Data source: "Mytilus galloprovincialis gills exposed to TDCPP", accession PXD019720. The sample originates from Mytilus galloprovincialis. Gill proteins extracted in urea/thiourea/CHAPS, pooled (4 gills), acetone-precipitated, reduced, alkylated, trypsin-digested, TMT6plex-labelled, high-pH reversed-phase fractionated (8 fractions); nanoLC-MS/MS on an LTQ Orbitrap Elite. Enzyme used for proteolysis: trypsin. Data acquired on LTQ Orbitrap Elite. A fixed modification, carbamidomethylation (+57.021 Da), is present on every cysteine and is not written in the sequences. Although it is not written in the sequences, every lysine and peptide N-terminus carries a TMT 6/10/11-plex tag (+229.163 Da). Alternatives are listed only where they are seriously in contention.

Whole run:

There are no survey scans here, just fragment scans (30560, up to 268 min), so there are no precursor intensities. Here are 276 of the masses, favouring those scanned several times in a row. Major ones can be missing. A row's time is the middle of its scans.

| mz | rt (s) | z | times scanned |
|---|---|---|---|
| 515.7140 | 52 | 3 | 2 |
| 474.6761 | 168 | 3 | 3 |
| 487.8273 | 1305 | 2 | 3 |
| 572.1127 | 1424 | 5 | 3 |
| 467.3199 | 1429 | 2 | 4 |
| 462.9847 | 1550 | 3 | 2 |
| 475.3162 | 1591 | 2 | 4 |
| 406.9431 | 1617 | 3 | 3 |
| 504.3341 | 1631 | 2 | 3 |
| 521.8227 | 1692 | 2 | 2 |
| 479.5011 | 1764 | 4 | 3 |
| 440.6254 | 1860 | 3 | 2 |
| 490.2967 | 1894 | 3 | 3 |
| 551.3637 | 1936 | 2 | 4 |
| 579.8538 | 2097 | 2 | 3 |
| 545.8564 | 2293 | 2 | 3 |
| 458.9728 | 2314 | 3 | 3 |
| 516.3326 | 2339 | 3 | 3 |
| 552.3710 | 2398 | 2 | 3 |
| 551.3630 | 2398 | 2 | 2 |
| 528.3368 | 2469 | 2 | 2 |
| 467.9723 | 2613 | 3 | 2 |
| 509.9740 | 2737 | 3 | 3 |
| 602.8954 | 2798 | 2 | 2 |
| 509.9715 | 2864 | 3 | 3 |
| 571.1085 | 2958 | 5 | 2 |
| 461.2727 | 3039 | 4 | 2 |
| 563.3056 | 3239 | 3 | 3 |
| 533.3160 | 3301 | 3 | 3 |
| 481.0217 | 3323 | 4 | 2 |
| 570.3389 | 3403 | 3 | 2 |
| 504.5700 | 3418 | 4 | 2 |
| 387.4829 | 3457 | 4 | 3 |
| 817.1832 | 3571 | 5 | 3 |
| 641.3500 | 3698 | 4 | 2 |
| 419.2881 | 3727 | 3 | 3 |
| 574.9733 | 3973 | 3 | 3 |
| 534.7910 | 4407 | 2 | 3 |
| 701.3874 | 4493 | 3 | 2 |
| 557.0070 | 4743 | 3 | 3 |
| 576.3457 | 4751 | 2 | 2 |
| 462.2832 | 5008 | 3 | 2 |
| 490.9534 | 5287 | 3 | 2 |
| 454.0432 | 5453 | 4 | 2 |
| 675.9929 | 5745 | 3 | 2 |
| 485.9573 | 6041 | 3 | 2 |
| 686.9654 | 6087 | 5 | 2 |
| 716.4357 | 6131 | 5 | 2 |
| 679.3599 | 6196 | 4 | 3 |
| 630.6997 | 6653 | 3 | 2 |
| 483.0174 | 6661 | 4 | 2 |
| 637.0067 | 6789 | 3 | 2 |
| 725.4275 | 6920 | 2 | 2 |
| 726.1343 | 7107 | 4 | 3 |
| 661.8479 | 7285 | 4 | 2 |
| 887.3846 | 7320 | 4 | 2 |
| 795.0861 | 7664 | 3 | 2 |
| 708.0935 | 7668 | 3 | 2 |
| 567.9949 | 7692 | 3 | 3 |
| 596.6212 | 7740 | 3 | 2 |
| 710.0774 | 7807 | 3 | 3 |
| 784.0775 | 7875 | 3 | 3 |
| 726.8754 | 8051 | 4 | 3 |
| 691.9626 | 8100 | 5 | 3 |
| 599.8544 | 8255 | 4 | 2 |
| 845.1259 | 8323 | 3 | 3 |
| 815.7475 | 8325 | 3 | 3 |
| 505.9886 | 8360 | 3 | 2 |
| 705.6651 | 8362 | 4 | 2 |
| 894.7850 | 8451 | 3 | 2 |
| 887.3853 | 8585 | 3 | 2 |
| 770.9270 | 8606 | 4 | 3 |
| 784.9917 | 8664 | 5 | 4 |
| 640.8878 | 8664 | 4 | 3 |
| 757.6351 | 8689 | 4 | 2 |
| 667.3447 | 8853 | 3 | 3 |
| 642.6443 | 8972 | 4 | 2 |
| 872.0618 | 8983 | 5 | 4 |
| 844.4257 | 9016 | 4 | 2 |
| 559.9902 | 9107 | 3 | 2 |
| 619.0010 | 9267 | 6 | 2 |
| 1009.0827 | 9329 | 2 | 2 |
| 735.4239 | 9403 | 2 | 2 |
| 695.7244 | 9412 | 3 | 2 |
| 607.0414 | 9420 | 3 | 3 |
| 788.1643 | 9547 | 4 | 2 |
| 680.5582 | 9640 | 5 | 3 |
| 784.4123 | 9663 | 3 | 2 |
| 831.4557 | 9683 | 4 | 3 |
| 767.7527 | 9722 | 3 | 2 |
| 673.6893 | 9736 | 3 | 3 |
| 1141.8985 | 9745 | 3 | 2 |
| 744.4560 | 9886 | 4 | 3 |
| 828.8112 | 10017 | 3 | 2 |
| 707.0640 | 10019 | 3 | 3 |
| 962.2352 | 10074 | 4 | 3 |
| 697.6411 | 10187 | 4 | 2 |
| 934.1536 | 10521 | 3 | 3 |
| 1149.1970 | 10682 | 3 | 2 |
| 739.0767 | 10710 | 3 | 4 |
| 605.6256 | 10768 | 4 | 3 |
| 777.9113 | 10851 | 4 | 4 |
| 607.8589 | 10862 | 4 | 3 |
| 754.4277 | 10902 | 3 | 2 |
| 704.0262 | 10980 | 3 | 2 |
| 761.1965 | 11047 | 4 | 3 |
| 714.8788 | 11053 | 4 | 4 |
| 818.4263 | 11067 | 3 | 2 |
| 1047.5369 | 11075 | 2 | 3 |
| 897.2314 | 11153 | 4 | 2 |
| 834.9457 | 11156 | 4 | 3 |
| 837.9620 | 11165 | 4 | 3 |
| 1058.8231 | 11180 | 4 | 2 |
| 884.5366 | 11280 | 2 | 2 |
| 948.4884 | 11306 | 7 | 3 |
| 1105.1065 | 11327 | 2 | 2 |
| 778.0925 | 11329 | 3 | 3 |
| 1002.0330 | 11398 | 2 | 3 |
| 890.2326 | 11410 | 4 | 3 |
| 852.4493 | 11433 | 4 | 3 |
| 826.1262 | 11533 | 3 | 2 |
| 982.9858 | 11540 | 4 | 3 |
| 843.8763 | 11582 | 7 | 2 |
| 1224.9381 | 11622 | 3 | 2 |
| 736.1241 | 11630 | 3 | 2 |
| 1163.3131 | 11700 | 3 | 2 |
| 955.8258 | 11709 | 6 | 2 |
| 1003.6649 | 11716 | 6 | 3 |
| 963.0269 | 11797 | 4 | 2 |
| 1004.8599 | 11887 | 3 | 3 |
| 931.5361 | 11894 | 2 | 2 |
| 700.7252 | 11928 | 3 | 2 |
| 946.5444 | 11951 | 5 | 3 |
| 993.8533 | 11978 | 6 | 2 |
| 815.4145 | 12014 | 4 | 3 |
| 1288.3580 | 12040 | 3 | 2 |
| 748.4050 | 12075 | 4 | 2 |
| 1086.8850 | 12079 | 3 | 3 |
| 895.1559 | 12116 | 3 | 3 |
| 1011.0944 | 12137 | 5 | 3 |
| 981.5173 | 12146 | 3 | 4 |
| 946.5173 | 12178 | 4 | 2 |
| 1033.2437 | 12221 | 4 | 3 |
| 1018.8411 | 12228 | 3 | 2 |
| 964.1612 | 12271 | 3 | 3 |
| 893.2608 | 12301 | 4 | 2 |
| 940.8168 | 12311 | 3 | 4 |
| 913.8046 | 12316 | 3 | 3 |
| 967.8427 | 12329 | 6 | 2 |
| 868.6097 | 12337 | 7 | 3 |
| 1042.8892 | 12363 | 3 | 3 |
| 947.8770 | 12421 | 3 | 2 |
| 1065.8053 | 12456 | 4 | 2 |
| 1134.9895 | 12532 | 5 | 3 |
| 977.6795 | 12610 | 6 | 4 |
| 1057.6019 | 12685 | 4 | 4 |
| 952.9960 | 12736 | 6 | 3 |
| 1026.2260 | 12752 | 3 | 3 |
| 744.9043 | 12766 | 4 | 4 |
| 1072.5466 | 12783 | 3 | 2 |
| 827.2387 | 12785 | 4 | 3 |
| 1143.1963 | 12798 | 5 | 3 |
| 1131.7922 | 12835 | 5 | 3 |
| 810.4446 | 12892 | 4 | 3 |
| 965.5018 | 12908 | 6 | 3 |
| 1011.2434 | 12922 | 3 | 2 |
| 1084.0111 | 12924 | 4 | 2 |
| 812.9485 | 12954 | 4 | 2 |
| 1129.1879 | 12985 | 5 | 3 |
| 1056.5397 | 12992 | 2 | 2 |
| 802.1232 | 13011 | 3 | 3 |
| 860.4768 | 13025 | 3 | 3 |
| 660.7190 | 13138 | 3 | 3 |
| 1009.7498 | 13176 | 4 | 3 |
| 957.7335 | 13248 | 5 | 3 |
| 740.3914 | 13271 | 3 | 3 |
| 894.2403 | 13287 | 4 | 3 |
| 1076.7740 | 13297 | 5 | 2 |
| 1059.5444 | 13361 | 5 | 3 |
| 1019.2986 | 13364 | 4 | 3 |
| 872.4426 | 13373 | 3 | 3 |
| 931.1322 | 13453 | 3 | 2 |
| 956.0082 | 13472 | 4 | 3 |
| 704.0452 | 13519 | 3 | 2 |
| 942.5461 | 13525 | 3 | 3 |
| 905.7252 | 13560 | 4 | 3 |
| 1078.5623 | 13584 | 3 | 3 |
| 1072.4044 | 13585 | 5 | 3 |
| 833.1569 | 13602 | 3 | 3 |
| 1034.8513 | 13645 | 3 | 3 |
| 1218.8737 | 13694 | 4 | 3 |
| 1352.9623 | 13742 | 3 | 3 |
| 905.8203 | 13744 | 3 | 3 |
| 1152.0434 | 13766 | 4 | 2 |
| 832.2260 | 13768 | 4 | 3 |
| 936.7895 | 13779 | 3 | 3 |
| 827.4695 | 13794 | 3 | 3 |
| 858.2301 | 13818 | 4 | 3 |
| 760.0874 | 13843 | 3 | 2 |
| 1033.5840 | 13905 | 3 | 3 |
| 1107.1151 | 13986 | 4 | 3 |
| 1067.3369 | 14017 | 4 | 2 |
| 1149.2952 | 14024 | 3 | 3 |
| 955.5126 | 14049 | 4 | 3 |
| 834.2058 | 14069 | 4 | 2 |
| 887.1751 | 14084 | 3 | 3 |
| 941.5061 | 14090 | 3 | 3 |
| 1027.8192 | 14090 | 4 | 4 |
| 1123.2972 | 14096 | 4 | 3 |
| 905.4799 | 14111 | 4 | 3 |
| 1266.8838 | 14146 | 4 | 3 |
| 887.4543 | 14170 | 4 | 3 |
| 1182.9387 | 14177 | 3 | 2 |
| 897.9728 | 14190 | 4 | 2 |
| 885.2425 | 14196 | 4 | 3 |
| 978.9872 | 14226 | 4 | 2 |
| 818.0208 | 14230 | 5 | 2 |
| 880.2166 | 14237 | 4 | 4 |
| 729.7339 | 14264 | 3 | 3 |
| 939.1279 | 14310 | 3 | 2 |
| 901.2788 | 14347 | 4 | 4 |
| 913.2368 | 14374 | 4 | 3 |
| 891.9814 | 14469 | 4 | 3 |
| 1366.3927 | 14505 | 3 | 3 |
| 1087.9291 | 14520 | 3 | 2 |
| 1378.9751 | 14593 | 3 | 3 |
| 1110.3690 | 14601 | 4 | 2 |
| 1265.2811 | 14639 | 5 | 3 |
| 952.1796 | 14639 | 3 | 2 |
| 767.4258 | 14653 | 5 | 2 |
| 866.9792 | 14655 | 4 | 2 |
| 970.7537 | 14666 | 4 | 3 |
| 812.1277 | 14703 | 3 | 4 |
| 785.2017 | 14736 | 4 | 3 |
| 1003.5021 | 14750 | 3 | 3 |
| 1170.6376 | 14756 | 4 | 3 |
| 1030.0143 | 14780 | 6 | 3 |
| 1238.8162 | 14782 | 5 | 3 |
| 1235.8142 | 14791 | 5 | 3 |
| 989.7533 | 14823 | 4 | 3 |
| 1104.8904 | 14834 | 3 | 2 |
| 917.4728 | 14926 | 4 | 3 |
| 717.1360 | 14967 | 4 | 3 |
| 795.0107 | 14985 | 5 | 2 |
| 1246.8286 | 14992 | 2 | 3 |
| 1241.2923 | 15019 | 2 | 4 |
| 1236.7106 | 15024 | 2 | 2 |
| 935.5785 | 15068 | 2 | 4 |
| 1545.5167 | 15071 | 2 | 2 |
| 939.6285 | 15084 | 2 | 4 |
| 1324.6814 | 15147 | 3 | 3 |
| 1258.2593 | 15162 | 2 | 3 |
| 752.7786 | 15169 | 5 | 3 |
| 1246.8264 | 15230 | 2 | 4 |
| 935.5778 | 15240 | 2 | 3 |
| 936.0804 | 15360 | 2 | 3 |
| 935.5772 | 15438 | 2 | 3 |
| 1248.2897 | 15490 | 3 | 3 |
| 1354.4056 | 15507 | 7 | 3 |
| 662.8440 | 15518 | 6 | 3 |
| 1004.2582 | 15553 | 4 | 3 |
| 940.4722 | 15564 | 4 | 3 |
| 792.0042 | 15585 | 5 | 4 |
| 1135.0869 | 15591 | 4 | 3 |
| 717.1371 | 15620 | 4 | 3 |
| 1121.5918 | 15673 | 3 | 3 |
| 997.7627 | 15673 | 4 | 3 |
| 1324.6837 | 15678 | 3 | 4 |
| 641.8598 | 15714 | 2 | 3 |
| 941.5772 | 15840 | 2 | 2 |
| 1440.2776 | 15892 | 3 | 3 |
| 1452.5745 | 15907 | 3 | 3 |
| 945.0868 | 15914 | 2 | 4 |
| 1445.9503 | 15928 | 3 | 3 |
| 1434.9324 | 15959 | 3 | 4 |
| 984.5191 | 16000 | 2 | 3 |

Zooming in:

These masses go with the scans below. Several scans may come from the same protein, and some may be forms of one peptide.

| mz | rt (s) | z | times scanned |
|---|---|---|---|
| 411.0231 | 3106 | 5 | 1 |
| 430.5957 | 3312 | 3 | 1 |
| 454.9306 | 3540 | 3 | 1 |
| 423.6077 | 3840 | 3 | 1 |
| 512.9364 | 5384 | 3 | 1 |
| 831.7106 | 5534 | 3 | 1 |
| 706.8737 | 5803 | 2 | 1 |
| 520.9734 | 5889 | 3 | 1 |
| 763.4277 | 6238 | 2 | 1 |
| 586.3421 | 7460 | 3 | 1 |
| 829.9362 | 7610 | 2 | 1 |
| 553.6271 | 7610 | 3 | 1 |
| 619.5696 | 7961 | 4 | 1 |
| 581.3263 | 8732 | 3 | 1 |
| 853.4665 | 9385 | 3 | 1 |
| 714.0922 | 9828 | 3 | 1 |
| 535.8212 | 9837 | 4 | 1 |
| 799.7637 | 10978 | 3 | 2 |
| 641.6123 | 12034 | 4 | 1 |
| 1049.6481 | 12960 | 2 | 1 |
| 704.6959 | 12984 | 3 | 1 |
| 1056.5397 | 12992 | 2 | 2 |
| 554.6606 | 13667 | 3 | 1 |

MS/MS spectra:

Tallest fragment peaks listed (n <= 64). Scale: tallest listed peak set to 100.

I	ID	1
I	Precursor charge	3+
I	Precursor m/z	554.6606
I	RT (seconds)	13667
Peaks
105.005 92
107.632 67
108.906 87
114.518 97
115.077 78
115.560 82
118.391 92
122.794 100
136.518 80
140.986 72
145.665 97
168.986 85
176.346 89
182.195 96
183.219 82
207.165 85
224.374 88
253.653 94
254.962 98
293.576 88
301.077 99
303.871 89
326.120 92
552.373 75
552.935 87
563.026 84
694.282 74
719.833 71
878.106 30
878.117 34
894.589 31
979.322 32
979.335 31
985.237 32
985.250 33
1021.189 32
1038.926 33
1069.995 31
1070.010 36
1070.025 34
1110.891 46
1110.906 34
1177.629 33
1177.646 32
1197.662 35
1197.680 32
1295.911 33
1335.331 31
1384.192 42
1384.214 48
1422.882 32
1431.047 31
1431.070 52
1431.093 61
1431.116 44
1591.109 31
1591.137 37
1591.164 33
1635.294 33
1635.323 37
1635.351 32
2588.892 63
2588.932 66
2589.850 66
Suggested sequence: no confident match

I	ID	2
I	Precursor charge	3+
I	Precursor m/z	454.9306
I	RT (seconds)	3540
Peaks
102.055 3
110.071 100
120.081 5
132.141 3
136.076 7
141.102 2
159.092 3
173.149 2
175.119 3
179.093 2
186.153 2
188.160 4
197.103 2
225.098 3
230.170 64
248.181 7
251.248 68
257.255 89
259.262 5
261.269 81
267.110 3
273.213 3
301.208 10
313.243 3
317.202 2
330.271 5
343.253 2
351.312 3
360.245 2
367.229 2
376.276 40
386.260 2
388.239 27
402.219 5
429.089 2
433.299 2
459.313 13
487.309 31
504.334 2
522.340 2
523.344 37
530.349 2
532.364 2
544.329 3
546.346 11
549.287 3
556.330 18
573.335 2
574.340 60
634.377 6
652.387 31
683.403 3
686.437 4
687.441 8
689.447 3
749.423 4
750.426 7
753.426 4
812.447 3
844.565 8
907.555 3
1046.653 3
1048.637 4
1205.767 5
Suggested sequence: ASVSHEFK (secure, 99%)
Peaks accounted for: y1 at 376.28, y2 at 523.34, y3 at 652.39, b1 at 301.21, b2 at 388.24, b3 at 487.31, b4 at 574.34, y3-H2O at 634.38, b4-H2O at 556.33, a1 at 273.21, a2 at 360.25, a3 at 459.31, a4 at 546.35, internal-SH-CO at 197.10, internal-SH at 225.10, internal-HE at 267.11, E immonium at 102.06, H immonium at 110.07, F immonium at 120.08, intact tag at 230.17

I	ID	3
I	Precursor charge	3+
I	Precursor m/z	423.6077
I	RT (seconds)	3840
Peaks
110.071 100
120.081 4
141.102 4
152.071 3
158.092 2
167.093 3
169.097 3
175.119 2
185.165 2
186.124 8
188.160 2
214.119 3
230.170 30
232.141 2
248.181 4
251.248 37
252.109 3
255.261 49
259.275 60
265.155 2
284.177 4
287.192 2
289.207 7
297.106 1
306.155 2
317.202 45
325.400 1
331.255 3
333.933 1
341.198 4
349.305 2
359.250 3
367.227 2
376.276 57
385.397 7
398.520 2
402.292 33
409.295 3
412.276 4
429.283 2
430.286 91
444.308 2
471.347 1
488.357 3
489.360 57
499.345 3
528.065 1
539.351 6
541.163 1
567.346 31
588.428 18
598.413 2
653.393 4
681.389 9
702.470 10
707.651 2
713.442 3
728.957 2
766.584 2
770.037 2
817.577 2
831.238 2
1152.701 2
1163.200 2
Suggested sequence: SIHNVIK (probable, 90%)
Peaks accounted for: y1 at 376.28, y2 at 489.36, y3 at 588.43, y4 at 702.47, b1 at 317.20, b2 at 430.29, b3 at 567.35, b3 2+ at 284.18, b4 at 681.39, b4 2+ at 341.20, y1-NH3 at 359.25, y2-H2O at 471.35, b2-H2O at 412.28, a1 at 289.21, a2 at 402.29, a3 at 539.35, a4 at 653.39, internal-NV-CO at 186.12, internal-NV at 214.12, internal-HN at 252.11, H immonium at 110.07, intact tag at 230.17

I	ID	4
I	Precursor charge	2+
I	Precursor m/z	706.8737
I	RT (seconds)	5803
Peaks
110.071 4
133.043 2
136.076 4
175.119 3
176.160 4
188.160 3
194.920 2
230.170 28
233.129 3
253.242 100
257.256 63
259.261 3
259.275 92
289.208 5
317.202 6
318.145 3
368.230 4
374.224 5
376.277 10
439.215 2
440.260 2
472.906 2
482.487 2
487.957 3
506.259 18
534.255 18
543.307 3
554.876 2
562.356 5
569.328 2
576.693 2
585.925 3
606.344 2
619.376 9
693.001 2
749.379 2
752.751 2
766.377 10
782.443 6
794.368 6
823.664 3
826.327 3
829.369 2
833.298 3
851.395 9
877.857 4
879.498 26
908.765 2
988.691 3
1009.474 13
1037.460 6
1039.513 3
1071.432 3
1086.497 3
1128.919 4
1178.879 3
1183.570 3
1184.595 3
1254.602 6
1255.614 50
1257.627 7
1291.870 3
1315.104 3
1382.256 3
Suggested sequence: SGCPYGWK (secure, 99%)
Peaks accounted for: y1 at 376.28, y2 at 562.36, y3 at 619.38, y4 at 782.44, y5 at 879.50, y6 at 1039.51, b1 at 317.20, b2 at 374.22, b3 at 534.26, b5 at 794.37, b6 at 851.40, b7 at 1037.46, a1 at 289.21, a3 at 506.26, a5 at 766.38, a7 at 1009.47, internal-PYG at 318.15, C(cam) immonium at 133.04, Y immonium at 136.08, intact tag at 230.17

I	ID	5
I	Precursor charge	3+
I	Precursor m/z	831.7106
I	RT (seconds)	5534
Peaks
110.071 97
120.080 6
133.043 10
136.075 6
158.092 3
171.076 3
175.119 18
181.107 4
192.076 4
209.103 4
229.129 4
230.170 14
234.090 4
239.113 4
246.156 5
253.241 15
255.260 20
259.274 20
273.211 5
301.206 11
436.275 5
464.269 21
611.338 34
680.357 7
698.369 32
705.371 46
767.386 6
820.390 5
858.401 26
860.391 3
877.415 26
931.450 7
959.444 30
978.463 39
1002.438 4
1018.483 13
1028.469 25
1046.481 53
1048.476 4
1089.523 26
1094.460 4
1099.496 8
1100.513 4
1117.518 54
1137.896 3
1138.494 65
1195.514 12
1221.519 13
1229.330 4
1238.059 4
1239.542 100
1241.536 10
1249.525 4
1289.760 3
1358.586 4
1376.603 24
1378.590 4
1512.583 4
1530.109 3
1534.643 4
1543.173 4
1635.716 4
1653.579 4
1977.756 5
Suggested sequence: AYFSCTSAHTCTGDGTAMVAR (secure, 99%)
Peaks accounted for: y1 at 175.12, y2 at 246.16, y7 at 705.37, y8 at 820.39, y9 at 877.42, y10 at 978.46, y11 at 1138.49, y12 at 1239.54, y13 at 1376.60, y16 at 1635.72, b1 at 301.21, b2 at 464.27, b3 at 611.34, b4 at 698.37, b5 at 858.40, b6 at 959.44, b7 at 1046.48, b8 at 1117.52, y1-NH3 at 158.09, y2-NH3 at 229.13, y9-NH3 at 860.39, y12-H2O at 1221.52, y13-H2O at 1358.59, b4-H2O at 680.36, b7-H2O at 1028.47, b8-H2O at 1099.50, a1 at 273.21, a2 at 436.28, a6 at 931.45, a7 at 1018.48, a8 at 1089.52, internal-AH-CO at 181.11, internal-AH at 209.10, internal-HT at 239.11, H immonium at 110.07, F immonium at 120.08, C(cam) immonium at 133.04, Y immonium at 136.08, intact tag at 230.17

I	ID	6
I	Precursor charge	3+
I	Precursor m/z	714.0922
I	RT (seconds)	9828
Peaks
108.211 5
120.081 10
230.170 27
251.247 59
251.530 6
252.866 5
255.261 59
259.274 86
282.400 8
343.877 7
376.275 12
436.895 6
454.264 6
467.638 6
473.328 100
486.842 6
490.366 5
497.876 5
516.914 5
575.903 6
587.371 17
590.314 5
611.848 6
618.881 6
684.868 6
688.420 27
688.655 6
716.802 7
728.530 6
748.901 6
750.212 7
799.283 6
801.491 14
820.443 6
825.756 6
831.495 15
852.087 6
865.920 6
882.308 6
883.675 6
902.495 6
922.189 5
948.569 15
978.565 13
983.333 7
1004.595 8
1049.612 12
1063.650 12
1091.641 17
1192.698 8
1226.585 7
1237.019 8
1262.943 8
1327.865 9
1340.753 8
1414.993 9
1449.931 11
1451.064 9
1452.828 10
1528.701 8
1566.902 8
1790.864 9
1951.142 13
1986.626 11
Suggested sequence: DKEFLTFLTNPK (secure, 99%)
Peaks accounted for: y1 at 376.28, y2 at 473.33, y3 at 587.37, y4 at 688.42, y6 at 948.57, y7 at 1049.61, b3 at 831.50, b4 at 978.57, b5 at 1091.64, b6 at 1192.70, a5 at 1063.65, F immonium at 120.08, intact tag at 230.17

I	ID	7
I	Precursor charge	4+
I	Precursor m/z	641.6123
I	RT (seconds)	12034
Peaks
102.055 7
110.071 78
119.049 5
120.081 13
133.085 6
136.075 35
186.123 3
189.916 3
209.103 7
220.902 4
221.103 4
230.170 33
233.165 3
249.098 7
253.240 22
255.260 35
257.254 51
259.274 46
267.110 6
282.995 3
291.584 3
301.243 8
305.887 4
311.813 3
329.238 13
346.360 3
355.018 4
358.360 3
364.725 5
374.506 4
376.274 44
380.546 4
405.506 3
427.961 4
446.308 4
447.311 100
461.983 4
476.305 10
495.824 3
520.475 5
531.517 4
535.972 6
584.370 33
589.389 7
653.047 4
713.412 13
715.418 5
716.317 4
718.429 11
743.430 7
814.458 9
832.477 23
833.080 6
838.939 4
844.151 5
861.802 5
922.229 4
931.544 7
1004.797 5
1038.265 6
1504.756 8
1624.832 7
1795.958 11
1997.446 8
Suggested sequence: VFLENVIRDAVTYTEHAK (secure, 99%)
Peaks accounted for: y1 at 376.27, y2 at 447.31, y3 at 584.37, y4 at 713.41, y5 at 814.46, b1 at 329.24, b2 at 476.31, b3 at 589.39, b4 at 718.43, b5 at 832.48, b6 at 931.54, b11 2+ at 743.43, a1 at 301.24, internal-HA at 209.10, internal-EH-H2O at 249.10, internal-EH at 267.11, E immonium at 102.06, H immonium at 110.07, F immonium at 120.08, Y immonium at 136.08, intact tag at 230.17

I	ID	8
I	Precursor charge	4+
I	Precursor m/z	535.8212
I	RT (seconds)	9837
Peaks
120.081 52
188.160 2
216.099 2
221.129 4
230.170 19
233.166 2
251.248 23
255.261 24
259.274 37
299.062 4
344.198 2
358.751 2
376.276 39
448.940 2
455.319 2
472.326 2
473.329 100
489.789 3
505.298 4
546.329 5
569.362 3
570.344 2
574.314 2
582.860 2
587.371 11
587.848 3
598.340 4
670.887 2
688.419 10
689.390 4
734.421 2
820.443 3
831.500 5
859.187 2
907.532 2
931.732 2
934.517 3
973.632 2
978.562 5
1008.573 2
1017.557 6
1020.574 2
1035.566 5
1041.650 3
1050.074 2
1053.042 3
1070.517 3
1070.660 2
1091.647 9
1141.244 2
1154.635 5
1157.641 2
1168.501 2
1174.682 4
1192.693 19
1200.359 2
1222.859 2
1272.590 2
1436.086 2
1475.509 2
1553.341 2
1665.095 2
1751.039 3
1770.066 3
The same neutral mass as scan 6, in a different charge state and at about the same time. Shared peaks include scan 6's b3, b4, b5, b6, y1, y2, y3 and y4.
Suggested sequence: DKEFLTFLTNPK (secure, 99%)
Peaks accounted for: y1 at 376.28, y2 at 473.33, y3 at 587.37, y4 at 688.42, b3 at 831.50, b4 at 978.56, b4 2+ at 489.79, b5 at 1091.65, b5 2+ at 546.33, b6 at 1192.69, y2-H2O at 455.32, y3-H2O at 569.36, y3-NH3 at 570.34, b6-H2O at 1174.68, b6-H2O 2+ at 587.85, internal-TN at 216.10, F immonium at 120.08, intact tag at 230.17

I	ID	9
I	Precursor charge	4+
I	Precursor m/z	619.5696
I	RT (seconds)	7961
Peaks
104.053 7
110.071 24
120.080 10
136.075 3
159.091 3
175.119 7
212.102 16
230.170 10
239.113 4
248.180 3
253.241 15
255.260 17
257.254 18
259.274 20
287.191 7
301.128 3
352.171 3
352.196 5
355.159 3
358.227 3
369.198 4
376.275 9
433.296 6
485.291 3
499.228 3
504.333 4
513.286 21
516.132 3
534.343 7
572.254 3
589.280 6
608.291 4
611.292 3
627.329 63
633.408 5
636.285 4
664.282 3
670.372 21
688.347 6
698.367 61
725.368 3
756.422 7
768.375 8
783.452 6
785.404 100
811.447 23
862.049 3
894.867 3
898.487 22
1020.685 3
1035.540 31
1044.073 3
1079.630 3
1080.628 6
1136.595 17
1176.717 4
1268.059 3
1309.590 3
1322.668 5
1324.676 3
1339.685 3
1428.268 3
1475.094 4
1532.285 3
Suggested sequence: GPENALMPNWTHLPVGYHGR (secure, 99%)
Peaks accounted for: y1 at 175.12, y3 at 369.20, y5 at 589.28, y6 at 688.35, y7 at 785.40, y8 at 898.49, y9 at 1035.54, y10 at 1136.60, y11 at 1322.67, b1 at 287.19, b3 at 513.29, b4 at 627.33, b5 at 698.37, b6 at 811.45, y3-NH3 at 352.17, y5-NH3 at 572.25, y7-NH3 at 768.38, a3 at 485.29, a5 at 670.37, a6 at 783.45, internal-PN at 212.10, internal-TH at 239.11, internal-NW at 301.13, internal-THL at 352.20, internal-PNWT at 499.23, internal-PVGYHG at 611.29, internal-PNWTH at 636.29, M immonium at 104.05, H immonium at 110.07, Y immonium at 136.08, W immonium at 159.09, intact tag at 230.17

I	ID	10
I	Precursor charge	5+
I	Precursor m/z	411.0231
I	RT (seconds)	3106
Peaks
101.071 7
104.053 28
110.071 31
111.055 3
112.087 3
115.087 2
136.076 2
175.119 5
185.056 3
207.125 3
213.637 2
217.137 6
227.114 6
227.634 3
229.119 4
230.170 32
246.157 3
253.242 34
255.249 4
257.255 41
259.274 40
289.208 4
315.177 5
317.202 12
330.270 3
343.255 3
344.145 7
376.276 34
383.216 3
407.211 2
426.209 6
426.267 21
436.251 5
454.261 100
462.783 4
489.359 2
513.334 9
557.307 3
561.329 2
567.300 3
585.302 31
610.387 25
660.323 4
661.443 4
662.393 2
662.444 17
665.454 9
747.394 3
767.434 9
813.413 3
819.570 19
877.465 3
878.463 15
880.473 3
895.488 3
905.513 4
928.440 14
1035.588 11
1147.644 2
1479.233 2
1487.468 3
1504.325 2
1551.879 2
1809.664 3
Suggested sequence: SHMLDDAQASRPHK (secure, 99%)
Peaks accounted for: y1 at 376.28, y2 at 513.33, y3 at 610.39, y6 2+ at 462.78, b1 at 317.20, b2 at 454.26, b2 2+ at 227.63, b3 at 585.30, b5 at 813.41, b5 2+ at 407.21, b6 at 928.44, y7-NH3 at 1035.59, b2-H2O at 436.25, a1 at 289.21, a2 at 426.27, a3 at 557.31, internal-LD at 229.12, internal-ASR at 315.18, internal-LDD at 344.15, Q immonium at 101.07, M immonium at 104.05, H immonium at 110.07, R-NH3 immonium at 112.09, intact tag at 230.17

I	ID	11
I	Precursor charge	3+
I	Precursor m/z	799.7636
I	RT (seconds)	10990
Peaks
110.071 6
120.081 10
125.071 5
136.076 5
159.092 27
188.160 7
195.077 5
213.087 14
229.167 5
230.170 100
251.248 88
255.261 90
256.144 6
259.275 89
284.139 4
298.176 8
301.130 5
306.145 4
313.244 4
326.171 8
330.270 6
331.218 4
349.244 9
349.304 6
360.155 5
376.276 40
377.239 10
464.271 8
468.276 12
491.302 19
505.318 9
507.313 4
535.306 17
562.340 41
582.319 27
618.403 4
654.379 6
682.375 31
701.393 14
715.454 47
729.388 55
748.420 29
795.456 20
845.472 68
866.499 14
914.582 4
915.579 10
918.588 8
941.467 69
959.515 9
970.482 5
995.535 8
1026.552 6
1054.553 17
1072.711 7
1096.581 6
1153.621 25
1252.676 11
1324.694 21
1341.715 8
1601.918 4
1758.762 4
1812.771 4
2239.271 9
Suggested sequence: THNFPDIVVWNPWADK (secure, 99%)
Peaks accounted for: y1 at 376.28, y2 at 491.30, y3 at 562.34, y4 at 748.42, y5 at 845.47, y6 at 959.52, b1 at 331.22, b2 at 468.28, b3 at 582.32, b4 at 729.39, b6 at 941.47, b7 at 1054.55, b8 at 1153.62, a4 at 701.39, a7 at 1026.55, internal-PDI at 326.17, internal-FPD at 360.16, H immonium at 110.07, F immonium at 120.08, W immonium at 159.09, intact tag at 230.17
Probably mixed in: FSAFLAETLDKPIEK, 3+, precursor 799.47. Ions: b2 at 464.27, y2 at 505.32, b3 at 535.31, y3 at 618.40, b4 at 682.38, y4 at 715.45, b5 at 795.46, b6 at 866.50, b7 at 995.54, y5 at 1072.71, b8 at 1096.58, b10 at 1324.69

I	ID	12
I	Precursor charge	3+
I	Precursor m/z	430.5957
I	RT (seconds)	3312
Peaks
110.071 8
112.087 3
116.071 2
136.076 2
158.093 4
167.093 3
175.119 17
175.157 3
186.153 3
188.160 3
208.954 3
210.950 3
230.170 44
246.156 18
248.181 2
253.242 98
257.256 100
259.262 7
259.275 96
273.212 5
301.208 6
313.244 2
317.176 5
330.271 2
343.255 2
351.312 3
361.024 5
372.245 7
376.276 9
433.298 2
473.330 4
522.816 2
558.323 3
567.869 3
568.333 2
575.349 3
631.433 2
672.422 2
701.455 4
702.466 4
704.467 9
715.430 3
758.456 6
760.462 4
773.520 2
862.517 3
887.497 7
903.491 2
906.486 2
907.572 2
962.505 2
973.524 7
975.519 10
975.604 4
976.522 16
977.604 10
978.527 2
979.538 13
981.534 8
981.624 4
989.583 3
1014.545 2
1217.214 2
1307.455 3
Suggested sequence: AAWKEAR (favoured, 75%)
Peaks accounted for: y1 at 175.12, y2 at 246.16, b1 at 301.21, b2 at 372.25, b3 at 558.32, b5 2+ at 522.82, y1-NH3 at 158.09, y4-NH3 at 715.43, a1 at 273.21, R-NH3 immonium at 112.09, intact tag at 230.17

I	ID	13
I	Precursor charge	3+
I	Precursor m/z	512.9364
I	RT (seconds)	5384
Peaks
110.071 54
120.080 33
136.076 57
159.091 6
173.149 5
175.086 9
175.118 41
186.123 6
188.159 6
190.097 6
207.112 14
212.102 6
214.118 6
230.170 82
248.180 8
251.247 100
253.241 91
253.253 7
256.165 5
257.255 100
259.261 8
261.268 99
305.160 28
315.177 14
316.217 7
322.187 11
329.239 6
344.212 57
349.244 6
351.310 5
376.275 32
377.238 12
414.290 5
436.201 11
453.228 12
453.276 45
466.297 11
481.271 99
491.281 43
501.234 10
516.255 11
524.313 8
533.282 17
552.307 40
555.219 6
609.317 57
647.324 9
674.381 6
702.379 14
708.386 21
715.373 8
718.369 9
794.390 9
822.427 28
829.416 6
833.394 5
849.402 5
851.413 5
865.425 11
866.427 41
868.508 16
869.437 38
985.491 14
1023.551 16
Suggested sequence: NHAYNVGVMFR (secure, 99%)
Peaks accounted for: y1 at 175.12, y2 at 322.19, y3 at 453.23, y5 at 609.32, y5 2+ at 305.16, y6 at 708.39, y7 at 822.43, b1 at 344.21, b2 at 481.27, b3 at 552.31, b4 at 715.37, b5 at 829.42, y3-NH3 at 436.20, a1 at 316.22, a2 at 453.28, a3 at 524.31, internal-NV-CO at 186.12, internal-NV at 214.12, internal-VGV at 256.17, H immonium at 110.07, F immonium at 120.08, Y immonium at 136.08, intact tag at 230.17

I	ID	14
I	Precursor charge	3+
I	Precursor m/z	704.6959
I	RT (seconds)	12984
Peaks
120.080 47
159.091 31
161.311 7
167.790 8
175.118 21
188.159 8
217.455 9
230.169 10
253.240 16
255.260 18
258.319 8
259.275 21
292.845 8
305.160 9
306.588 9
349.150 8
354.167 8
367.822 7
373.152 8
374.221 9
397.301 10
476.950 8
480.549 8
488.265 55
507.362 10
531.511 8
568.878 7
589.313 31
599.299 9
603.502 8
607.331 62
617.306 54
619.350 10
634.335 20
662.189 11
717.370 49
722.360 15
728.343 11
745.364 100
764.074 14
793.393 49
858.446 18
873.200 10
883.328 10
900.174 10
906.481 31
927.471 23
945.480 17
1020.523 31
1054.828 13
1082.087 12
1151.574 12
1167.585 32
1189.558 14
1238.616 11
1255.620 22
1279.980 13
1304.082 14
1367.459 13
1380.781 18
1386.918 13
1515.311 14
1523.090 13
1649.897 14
Suggested sequence: SGNEQLSFNLADWVFR (secure, 99%)
Peaks accounted for: y1 at 175.12, y4 at 607.33, y5 at 722.36, y6 at 793.39, y7 at 906.48, y8 at 1020.52, y9 at 1167.59, b2 at 374.22, b3 at 488.27, b4 at 617.31, b5 at 745.36, b6 at 858.45, b7 at 945.48, y2-NH3 at 305.16, b4-H2O at 599.30, b5-NH3 at 728.34, b7-H2O at 927.47, b9-NH3 at 1189.56, a4 at 589.31, a5 at 717.37, internal-SFN at 349.15, F immonium at 120.08, W immonium at 159.09, intact tag at 230.17

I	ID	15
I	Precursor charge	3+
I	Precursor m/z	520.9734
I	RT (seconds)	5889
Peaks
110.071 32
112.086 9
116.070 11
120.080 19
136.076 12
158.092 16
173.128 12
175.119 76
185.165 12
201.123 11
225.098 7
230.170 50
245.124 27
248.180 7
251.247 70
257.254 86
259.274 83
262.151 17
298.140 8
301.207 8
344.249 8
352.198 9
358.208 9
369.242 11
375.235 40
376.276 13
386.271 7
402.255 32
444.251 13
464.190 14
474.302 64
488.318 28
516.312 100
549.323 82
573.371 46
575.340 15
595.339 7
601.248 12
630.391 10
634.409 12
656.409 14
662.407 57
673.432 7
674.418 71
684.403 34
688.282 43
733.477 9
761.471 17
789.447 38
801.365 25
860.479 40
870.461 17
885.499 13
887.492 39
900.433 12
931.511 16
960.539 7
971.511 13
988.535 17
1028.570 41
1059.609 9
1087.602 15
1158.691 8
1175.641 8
Suggested sequence: RFPAADTVVLSR (secure, 99%)
Peaks accounted for: y1 at 175.12, y2 at 262.15, y3 at 375.24, y4 at 474.30, y5 at 573.37, y6 at 674.42, y7 at 789.45, y8 at 860.48, y9 at 931.51, y10 at 1028.57, y11 at 1175.64, b1 at 386.27, b3 at 630.39, b6 at 887.49, b6 2+ at 444.25, b7 at 988.54, b8 at 1087.60, y1-NH3 at 158.09, y2-NH3 at 245.12, y3-NH3 at 358.21, y6-H2O at 656.41, b2-NH3 at 516.31, b4-NH3 at 684.40, b6-NH3 at 870.46, b7-NH3 at 971.51, a7 at 960.54, a8 at 1059.61, internal-TV-CO at 173.13, internal-TV at 201.12, R-NH3 immonium at 112.09, F immonium at 120.08, intact tag at 230.17

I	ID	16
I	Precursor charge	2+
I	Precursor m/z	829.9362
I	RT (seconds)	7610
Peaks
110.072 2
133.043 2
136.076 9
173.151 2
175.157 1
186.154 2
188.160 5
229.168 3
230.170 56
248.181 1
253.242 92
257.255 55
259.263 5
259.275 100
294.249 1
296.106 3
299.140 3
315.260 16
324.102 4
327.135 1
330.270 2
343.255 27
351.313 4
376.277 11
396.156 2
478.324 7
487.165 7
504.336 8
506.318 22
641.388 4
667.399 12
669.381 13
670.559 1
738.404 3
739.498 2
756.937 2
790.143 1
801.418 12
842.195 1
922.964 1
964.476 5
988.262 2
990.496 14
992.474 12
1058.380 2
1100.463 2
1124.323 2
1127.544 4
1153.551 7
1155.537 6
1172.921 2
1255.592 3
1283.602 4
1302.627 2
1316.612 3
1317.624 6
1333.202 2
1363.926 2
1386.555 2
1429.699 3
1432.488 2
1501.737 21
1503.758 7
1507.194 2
Suggested sequence: LYYCYYQK (secure, 99%)
Peaks accounted for: y1 at 376.28, y2 at 504.34, y3 at 667.40, y5 at 990.50, y6 at 1153.55, y7 at 1316.61, b1 at 343.26, b2 at 506.32, b3 at 669.38, b5 at 992.47, b6 at 1155.54, b7 at 1283.60, a1 at 315.26, a2 at 478.32, a3 at 641.39, a5 at 964.48, a6 at 1127.54, internal-YYC at 487.17, C(cam) immonium at 133.04, Y immonium at 136.08, intact tag at 230.17

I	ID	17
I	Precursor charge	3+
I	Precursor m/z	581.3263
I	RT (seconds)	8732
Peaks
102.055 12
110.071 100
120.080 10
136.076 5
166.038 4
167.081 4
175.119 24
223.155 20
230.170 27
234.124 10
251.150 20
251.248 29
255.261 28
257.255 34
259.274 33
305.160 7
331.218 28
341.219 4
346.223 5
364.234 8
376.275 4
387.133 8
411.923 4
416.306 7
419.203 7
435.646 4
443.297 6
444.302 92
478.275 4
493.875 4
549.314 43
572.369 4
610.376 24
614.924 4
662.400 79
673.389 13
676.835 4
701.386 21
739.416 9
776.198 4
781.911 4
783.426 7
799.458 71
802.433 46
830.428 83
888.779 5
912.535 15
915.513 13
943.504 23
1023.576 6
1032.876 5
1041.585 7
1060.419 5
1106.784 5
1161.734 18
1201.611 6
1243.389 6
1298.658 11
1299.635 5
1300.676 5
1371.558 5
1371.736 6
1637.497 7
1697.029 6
Suggested sequence: TLPCEIHLLNFR (secure, 99%)
Peaks accounted for: y1 at 175.12, y4 at 549.31, y5 at 662.40, y6 at 799.46, y7 at 912.54, y8 at 1041.59, y9 at 1201.61, y10 at 1298.66, b1 at 331.22, b2 at 444.30, b4 at 701.39, b5 at 830.43, b6 at 943.50, y2-NH3 at 305.16, y3-NH3 at 419.20, y8-H2O at 1023.58, a2 at 416.31, a4 at 673.39, a5 at 802.43, a6 at 915.51, internal-IH-CO at 223.16, internal-IH at 251.15, internal-LLN at 341.22, internal-IHL at 364.23, internal-PCE at 387.13, internal-HLLN at 478.28, E immonium at 102.06, H immonium at 110.07, F immonium at 120.08, intact tag at 230.17

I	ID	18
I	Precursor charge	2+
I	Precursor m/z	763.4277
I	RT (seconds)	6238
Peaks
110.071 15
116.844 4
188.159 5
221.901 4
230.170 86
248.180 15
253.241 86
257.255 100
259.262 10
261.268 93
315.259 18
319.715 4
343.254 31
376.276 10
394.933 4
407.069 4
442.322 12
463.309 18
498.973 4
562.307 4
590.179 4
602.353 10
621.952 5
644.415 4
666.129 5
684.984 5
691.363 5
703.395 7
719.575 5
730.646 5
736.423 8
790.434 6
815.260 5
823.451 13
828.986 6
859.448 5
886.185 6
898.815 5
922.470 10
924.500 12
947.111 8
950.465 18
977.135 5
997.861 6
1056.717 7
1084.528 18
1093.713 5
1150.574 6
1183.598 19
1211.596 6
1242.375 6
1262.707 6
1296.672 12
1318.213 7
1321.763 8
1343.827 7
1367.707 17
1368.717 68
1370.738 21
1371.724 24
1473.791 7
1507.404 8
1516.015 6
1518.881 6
Suggested sequence: LVCTSCISK (secure, 99%)
Peaks accounted for: y1 at 376.28, y2 at 463.31, y4 at 736.42, y5 at 823.45, y6 at 924.50, y7 at 1084.53, y8 at 1183.60, b1 at 343.25, b2 at 442.32, b3 at 602.35, b4 at 703.40, b5 at 790.43, b6 at 950.47, b8 at 1150.57, a1 at 315.26, a6 at 922.47, intact tag at 230.17

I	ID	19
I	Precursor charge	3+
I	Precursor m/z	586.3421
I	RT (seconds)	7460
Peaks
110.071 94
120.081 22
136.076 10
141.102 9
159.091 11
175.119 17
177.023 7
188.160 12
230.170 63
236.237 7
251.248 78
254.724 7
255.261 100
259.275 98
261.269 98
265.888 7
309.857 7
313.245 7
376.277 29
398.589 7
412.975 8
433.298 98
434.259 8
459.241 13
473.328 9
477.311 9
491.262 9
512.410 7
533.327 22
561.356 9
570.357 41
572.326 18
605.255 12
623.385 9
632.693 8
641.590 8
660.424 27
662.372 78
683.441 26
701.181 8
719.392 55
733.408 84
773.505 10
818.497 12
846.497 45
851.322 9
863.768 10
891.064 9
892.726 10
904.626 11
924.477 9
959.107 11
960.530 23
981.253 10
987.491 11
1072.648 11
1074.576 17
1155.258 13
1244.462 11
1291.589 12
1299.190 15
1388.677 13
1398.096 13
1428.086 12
Suggested sequence: GFVEALNNLHGK (secure, 99%)
Peaks accounted for: y1 at 376.28, y2 at 433.30, y3 at 570.36, y4 at 683.44, b2 at 434.26, b3 at 533.33, b4 at 662.37, b5 at 733.41, b6 at 846.50, b7 at 960.53, b8 at 1074.58, a6 at 818.50, H immonium at 110.07, F immonium at 120.08, intact tag at 230.17

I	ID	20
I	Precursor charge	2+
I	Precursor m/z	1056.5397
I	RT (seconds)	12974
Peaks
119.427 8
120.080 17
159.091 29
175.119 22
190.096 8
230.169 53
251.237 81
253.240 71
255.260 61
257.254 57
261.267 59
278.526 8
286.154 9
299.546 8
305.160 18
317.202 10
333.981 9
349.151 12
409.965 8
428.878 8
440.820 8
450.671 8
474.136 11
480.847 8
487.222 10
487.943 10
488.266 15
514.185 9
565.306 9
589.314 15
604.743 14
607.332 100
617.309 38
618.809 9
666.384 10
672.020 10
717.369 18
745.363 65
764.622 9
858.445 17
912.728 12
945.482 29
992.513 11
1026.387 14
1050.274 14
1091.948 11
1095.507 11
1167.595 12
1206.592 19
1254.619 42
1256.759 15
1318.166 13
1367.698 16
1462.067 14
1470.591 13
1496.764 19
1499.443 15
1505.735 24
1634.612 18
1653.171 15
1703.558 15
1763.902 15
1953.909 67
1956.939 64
Same neutral mass as scan 14, at another charge and at about the same time. Recurring here: scan 14's b3, b4, b5, b6, b7, y1, y4 and y9.
Suggested sequence: SGNEQLSFNLADWVFR (secure, 99%)
Peaks accounted for: y1 at 175.12, y4 at 607.33, y9 at 1167.60, y10 at 1254.62, y11 at 1367.70, b1 at 317.20, b3 at 488.27, b4 at 617.31, b5 at 745.36, b6 at 858.45, b7 at 945.48, b9 at 1206.59, b12 at 1505.74, y2-NH3 at 305.16, y10-H2O 2+ at 618.81, a4 at 589.31, a5 at 717.37, internal-SFN at 349.15, F immonium at 120.08, W immonium at 159.09, intact tag at 230.17

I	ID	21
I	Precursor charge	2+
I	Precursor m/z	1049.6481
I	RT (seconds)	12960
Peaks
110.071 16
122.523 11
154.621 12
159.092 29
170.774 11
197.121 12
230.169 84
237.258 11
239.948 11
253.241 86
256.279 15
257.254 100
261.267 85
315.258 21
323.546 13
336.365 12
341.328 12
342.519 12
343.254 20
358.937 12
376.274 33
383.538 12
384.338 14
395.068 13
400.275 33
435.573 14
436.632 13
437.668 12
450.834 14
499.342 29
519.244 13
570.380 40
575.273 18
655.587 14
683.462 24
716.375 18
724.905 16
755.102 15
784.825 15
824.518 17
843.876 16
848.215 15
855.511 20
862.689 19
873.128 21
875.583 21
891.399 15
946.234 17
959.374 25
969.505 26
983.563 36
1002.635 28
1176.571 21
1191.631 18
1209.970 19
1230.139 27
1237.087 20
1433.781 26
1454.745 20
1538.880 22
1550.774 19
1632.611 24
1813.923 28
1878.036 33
Suggested sequence: IGVAIGDQILDLSVVK (probable, 95%)
Peaks accounted for: y1 at 376.27, y7 at 1002.64, b1 at 343.25, b2 at 400.28, b3 at 499.34, b4 at 570.38, b5 at 683.46, b7 at 855.51, b8 at 983.56, a1 at 315.26, intact tag at 230.17

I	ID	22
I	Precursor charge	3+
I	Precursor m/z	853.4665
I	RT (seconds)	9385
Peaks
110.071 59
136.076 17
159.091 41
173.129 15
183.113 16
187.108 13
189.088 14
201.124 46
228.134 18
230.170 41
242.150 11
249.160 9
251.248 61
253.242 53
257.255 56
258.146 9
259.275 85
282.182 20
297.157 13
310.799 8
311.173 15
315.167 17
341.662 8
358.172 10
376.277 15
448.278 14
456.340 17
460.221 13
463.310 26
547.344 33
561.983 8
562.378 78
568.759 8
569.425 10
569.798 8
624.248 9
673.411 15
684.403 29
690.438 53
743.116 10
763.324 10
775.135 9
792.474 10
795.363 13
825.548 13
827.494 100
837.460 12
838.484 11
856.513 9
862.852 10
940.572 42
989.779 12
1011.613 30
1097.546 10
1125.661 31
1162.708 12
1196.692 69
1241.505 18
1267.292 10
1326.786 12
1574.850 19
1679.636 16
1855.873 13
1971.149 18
Suggested sequence: unidentified

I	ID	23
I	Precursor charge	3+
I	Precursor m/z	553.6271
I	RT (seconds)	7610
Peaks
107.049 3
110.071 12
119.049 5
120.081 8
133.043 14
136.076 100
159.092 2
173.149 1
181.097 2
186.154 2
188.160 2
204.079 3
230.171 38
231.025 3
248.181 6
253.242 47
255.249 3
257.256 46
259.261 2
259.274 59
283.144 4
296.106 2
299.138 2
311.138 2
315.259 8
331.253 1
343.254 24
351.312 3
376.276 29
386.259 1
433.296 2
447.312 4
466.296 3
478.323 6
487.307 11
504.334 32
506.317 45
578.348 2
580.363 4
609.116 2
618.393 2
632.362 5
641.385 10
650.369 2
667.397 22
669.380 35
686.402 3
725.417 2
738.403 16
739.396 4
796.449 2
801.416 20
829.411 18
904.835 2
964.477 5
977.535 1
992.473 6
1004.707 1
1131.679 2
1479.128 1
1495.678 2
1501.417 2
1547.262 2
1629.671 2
Same neutral mass as scan 16, at another charge and at about the same time. Shared peaks include that scan's b1, b2, b3, b5, y1, y2 and y3.
Suggested sequence: LYYCYYQK (secure, 99%)
Peaks accounted for: y1 at 376.28, y2 at 504.33, y3 at 667.40, b1 at 343.25, b2 at 506.32, b3 at 669.38, b4 at 829.41, b5 at 992.47, y2-NH3 at 487.31, y3-NH3 at 650.37, a1 at 315.26, a2 at 478.32, a3 at 641.39, a4 at 801.42, a5 at 964.48, C(cam) immonium at 133.04, Y immonium at 136.08, intact tag at 230.17

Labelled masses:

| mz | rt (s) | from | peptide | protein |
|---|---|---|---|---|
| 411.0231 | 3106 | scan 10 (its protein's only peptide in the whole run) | SHMLDDAQASRPHK | Heterogeneous nuclear ribonucleoprotein A1/A3 (A0A8B6D225) (rests on one peptide) |
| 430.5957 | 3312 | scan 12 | AAWKEAR (uncertain) | Fumarylacetoacetase (A0A8B6HBA9), if the peptide is right |
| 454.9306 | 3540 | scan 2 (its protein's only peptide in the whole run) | ASVSHEFK | VWFD domain-containing protein (A0A8B6HNF8) (rests on one peptide) |
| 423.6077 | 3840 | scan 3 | SIHNVIK | Uncharacterized protein (A0A8B6GEI5) |
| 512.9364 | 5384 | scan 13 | NHAYNVGVMFR | Fumarylacetoacetase (A0A8B6HBA9) |
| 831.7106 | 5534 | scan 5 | AYFSCTSAHTCTGDGTAMVAR | Succinate dehydrogenase (Ubiquinone) flavoprotein subunit (A0A8B6D2H6) |
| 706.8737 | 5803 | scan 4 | SGCPYGWK | apelB |
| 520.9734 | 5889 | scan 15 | RFPAADTVVLSR | glucose-6-phosphate 1-epimerase (A0A8B6ES54) |
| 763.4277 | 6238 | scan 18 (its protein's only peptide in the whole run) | LVCTSCISK | B box-type domain-containing protein (A0A8B6BXC0) (rests on one peptide) |
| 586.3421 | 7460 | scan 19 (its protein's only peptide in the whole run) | GFVEALNNLHGK | Transcription factor AP-1 (A0A0C5PTA6) (rests on one peptide) |
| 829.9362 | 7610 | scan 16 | LYYCYYQK | apelB |
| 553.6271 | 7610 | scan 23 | LYYCYYQK | apelB |
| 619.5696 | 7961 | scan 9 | GPENALMPNWTHLPVGYHGR | Fumarylacetoacetase (A0A8B6HBA9) |
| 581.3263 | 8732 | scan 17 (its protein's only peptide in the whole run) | TLPCEIHLLNFR | Alpha-mannosidase (A0A8B6DBK2) (rests on one peptide) |
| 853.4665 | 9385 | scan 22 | unknown | - |
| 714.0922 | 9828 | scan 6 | DKEFLTFLTNPK | Uncharacterized protein (A0A8B6GEI5) |
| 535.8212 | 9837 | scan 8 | DKEFLTFLTNPK | Uncharacterized protein (A0A8B6GEI5) |
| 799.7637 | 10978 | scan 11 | THNFPDIVVWNPWADK | glucose-6-phosphate 1-epimerase (A0A8B6ES54) |
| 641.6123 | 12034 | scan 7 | VFLENVIRDAVTYTEHAK | Histone H4 (Q6WV90) |
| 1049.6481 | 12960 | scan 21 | IGVAIGDQILDLSVVK | Fumarylacetoacetase (A0A8B6HBA9) |
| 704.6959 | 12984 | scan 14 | SGNEQLSFNLADWVFR | Dolichyl-diphosphooligosaccharide--protein glycosyltransferase 48 kDa subunit (A0A8B6EYM9) |
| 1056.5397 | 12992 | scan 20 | SGNEQLSFNLADWVFR | Dolichyl-diphosphooligosaccharide--protein glycosyltransferase 48 kDa subunit (A0A8B6EYM9) |
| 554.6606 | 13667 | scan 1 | unknown | - |

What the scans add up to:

- Scans 3, 6 and 8: 2 peptides of Uncharacterized protein (MGAL_10B026612, A0A8B6GEI5). These scans cover residues 257-263 and 269-280 of its 449 residues.
- Scans 4, 16 and 23: 2 peptides of Apextrin-like protein (apelB, G0YL86). These scans cover residues 31-38 and 209-216 of its 217 residues.
- Scans 9, 13 and 21: 3 peptides of Fumarylacetoacetase (MGAL_10B012253, A0A8B6HBA9). These scans cover residues 32-47 and 132-162 of its 424 residues. Scan 12 may belong here too.
- Scans 11 and 15: 2 peptides of glucose-6-phosphate 1-epimerase (MGAL_10B009087, A0A8B6ES54). These scans cover residues 8-19 and 225-240 of its 284 residues.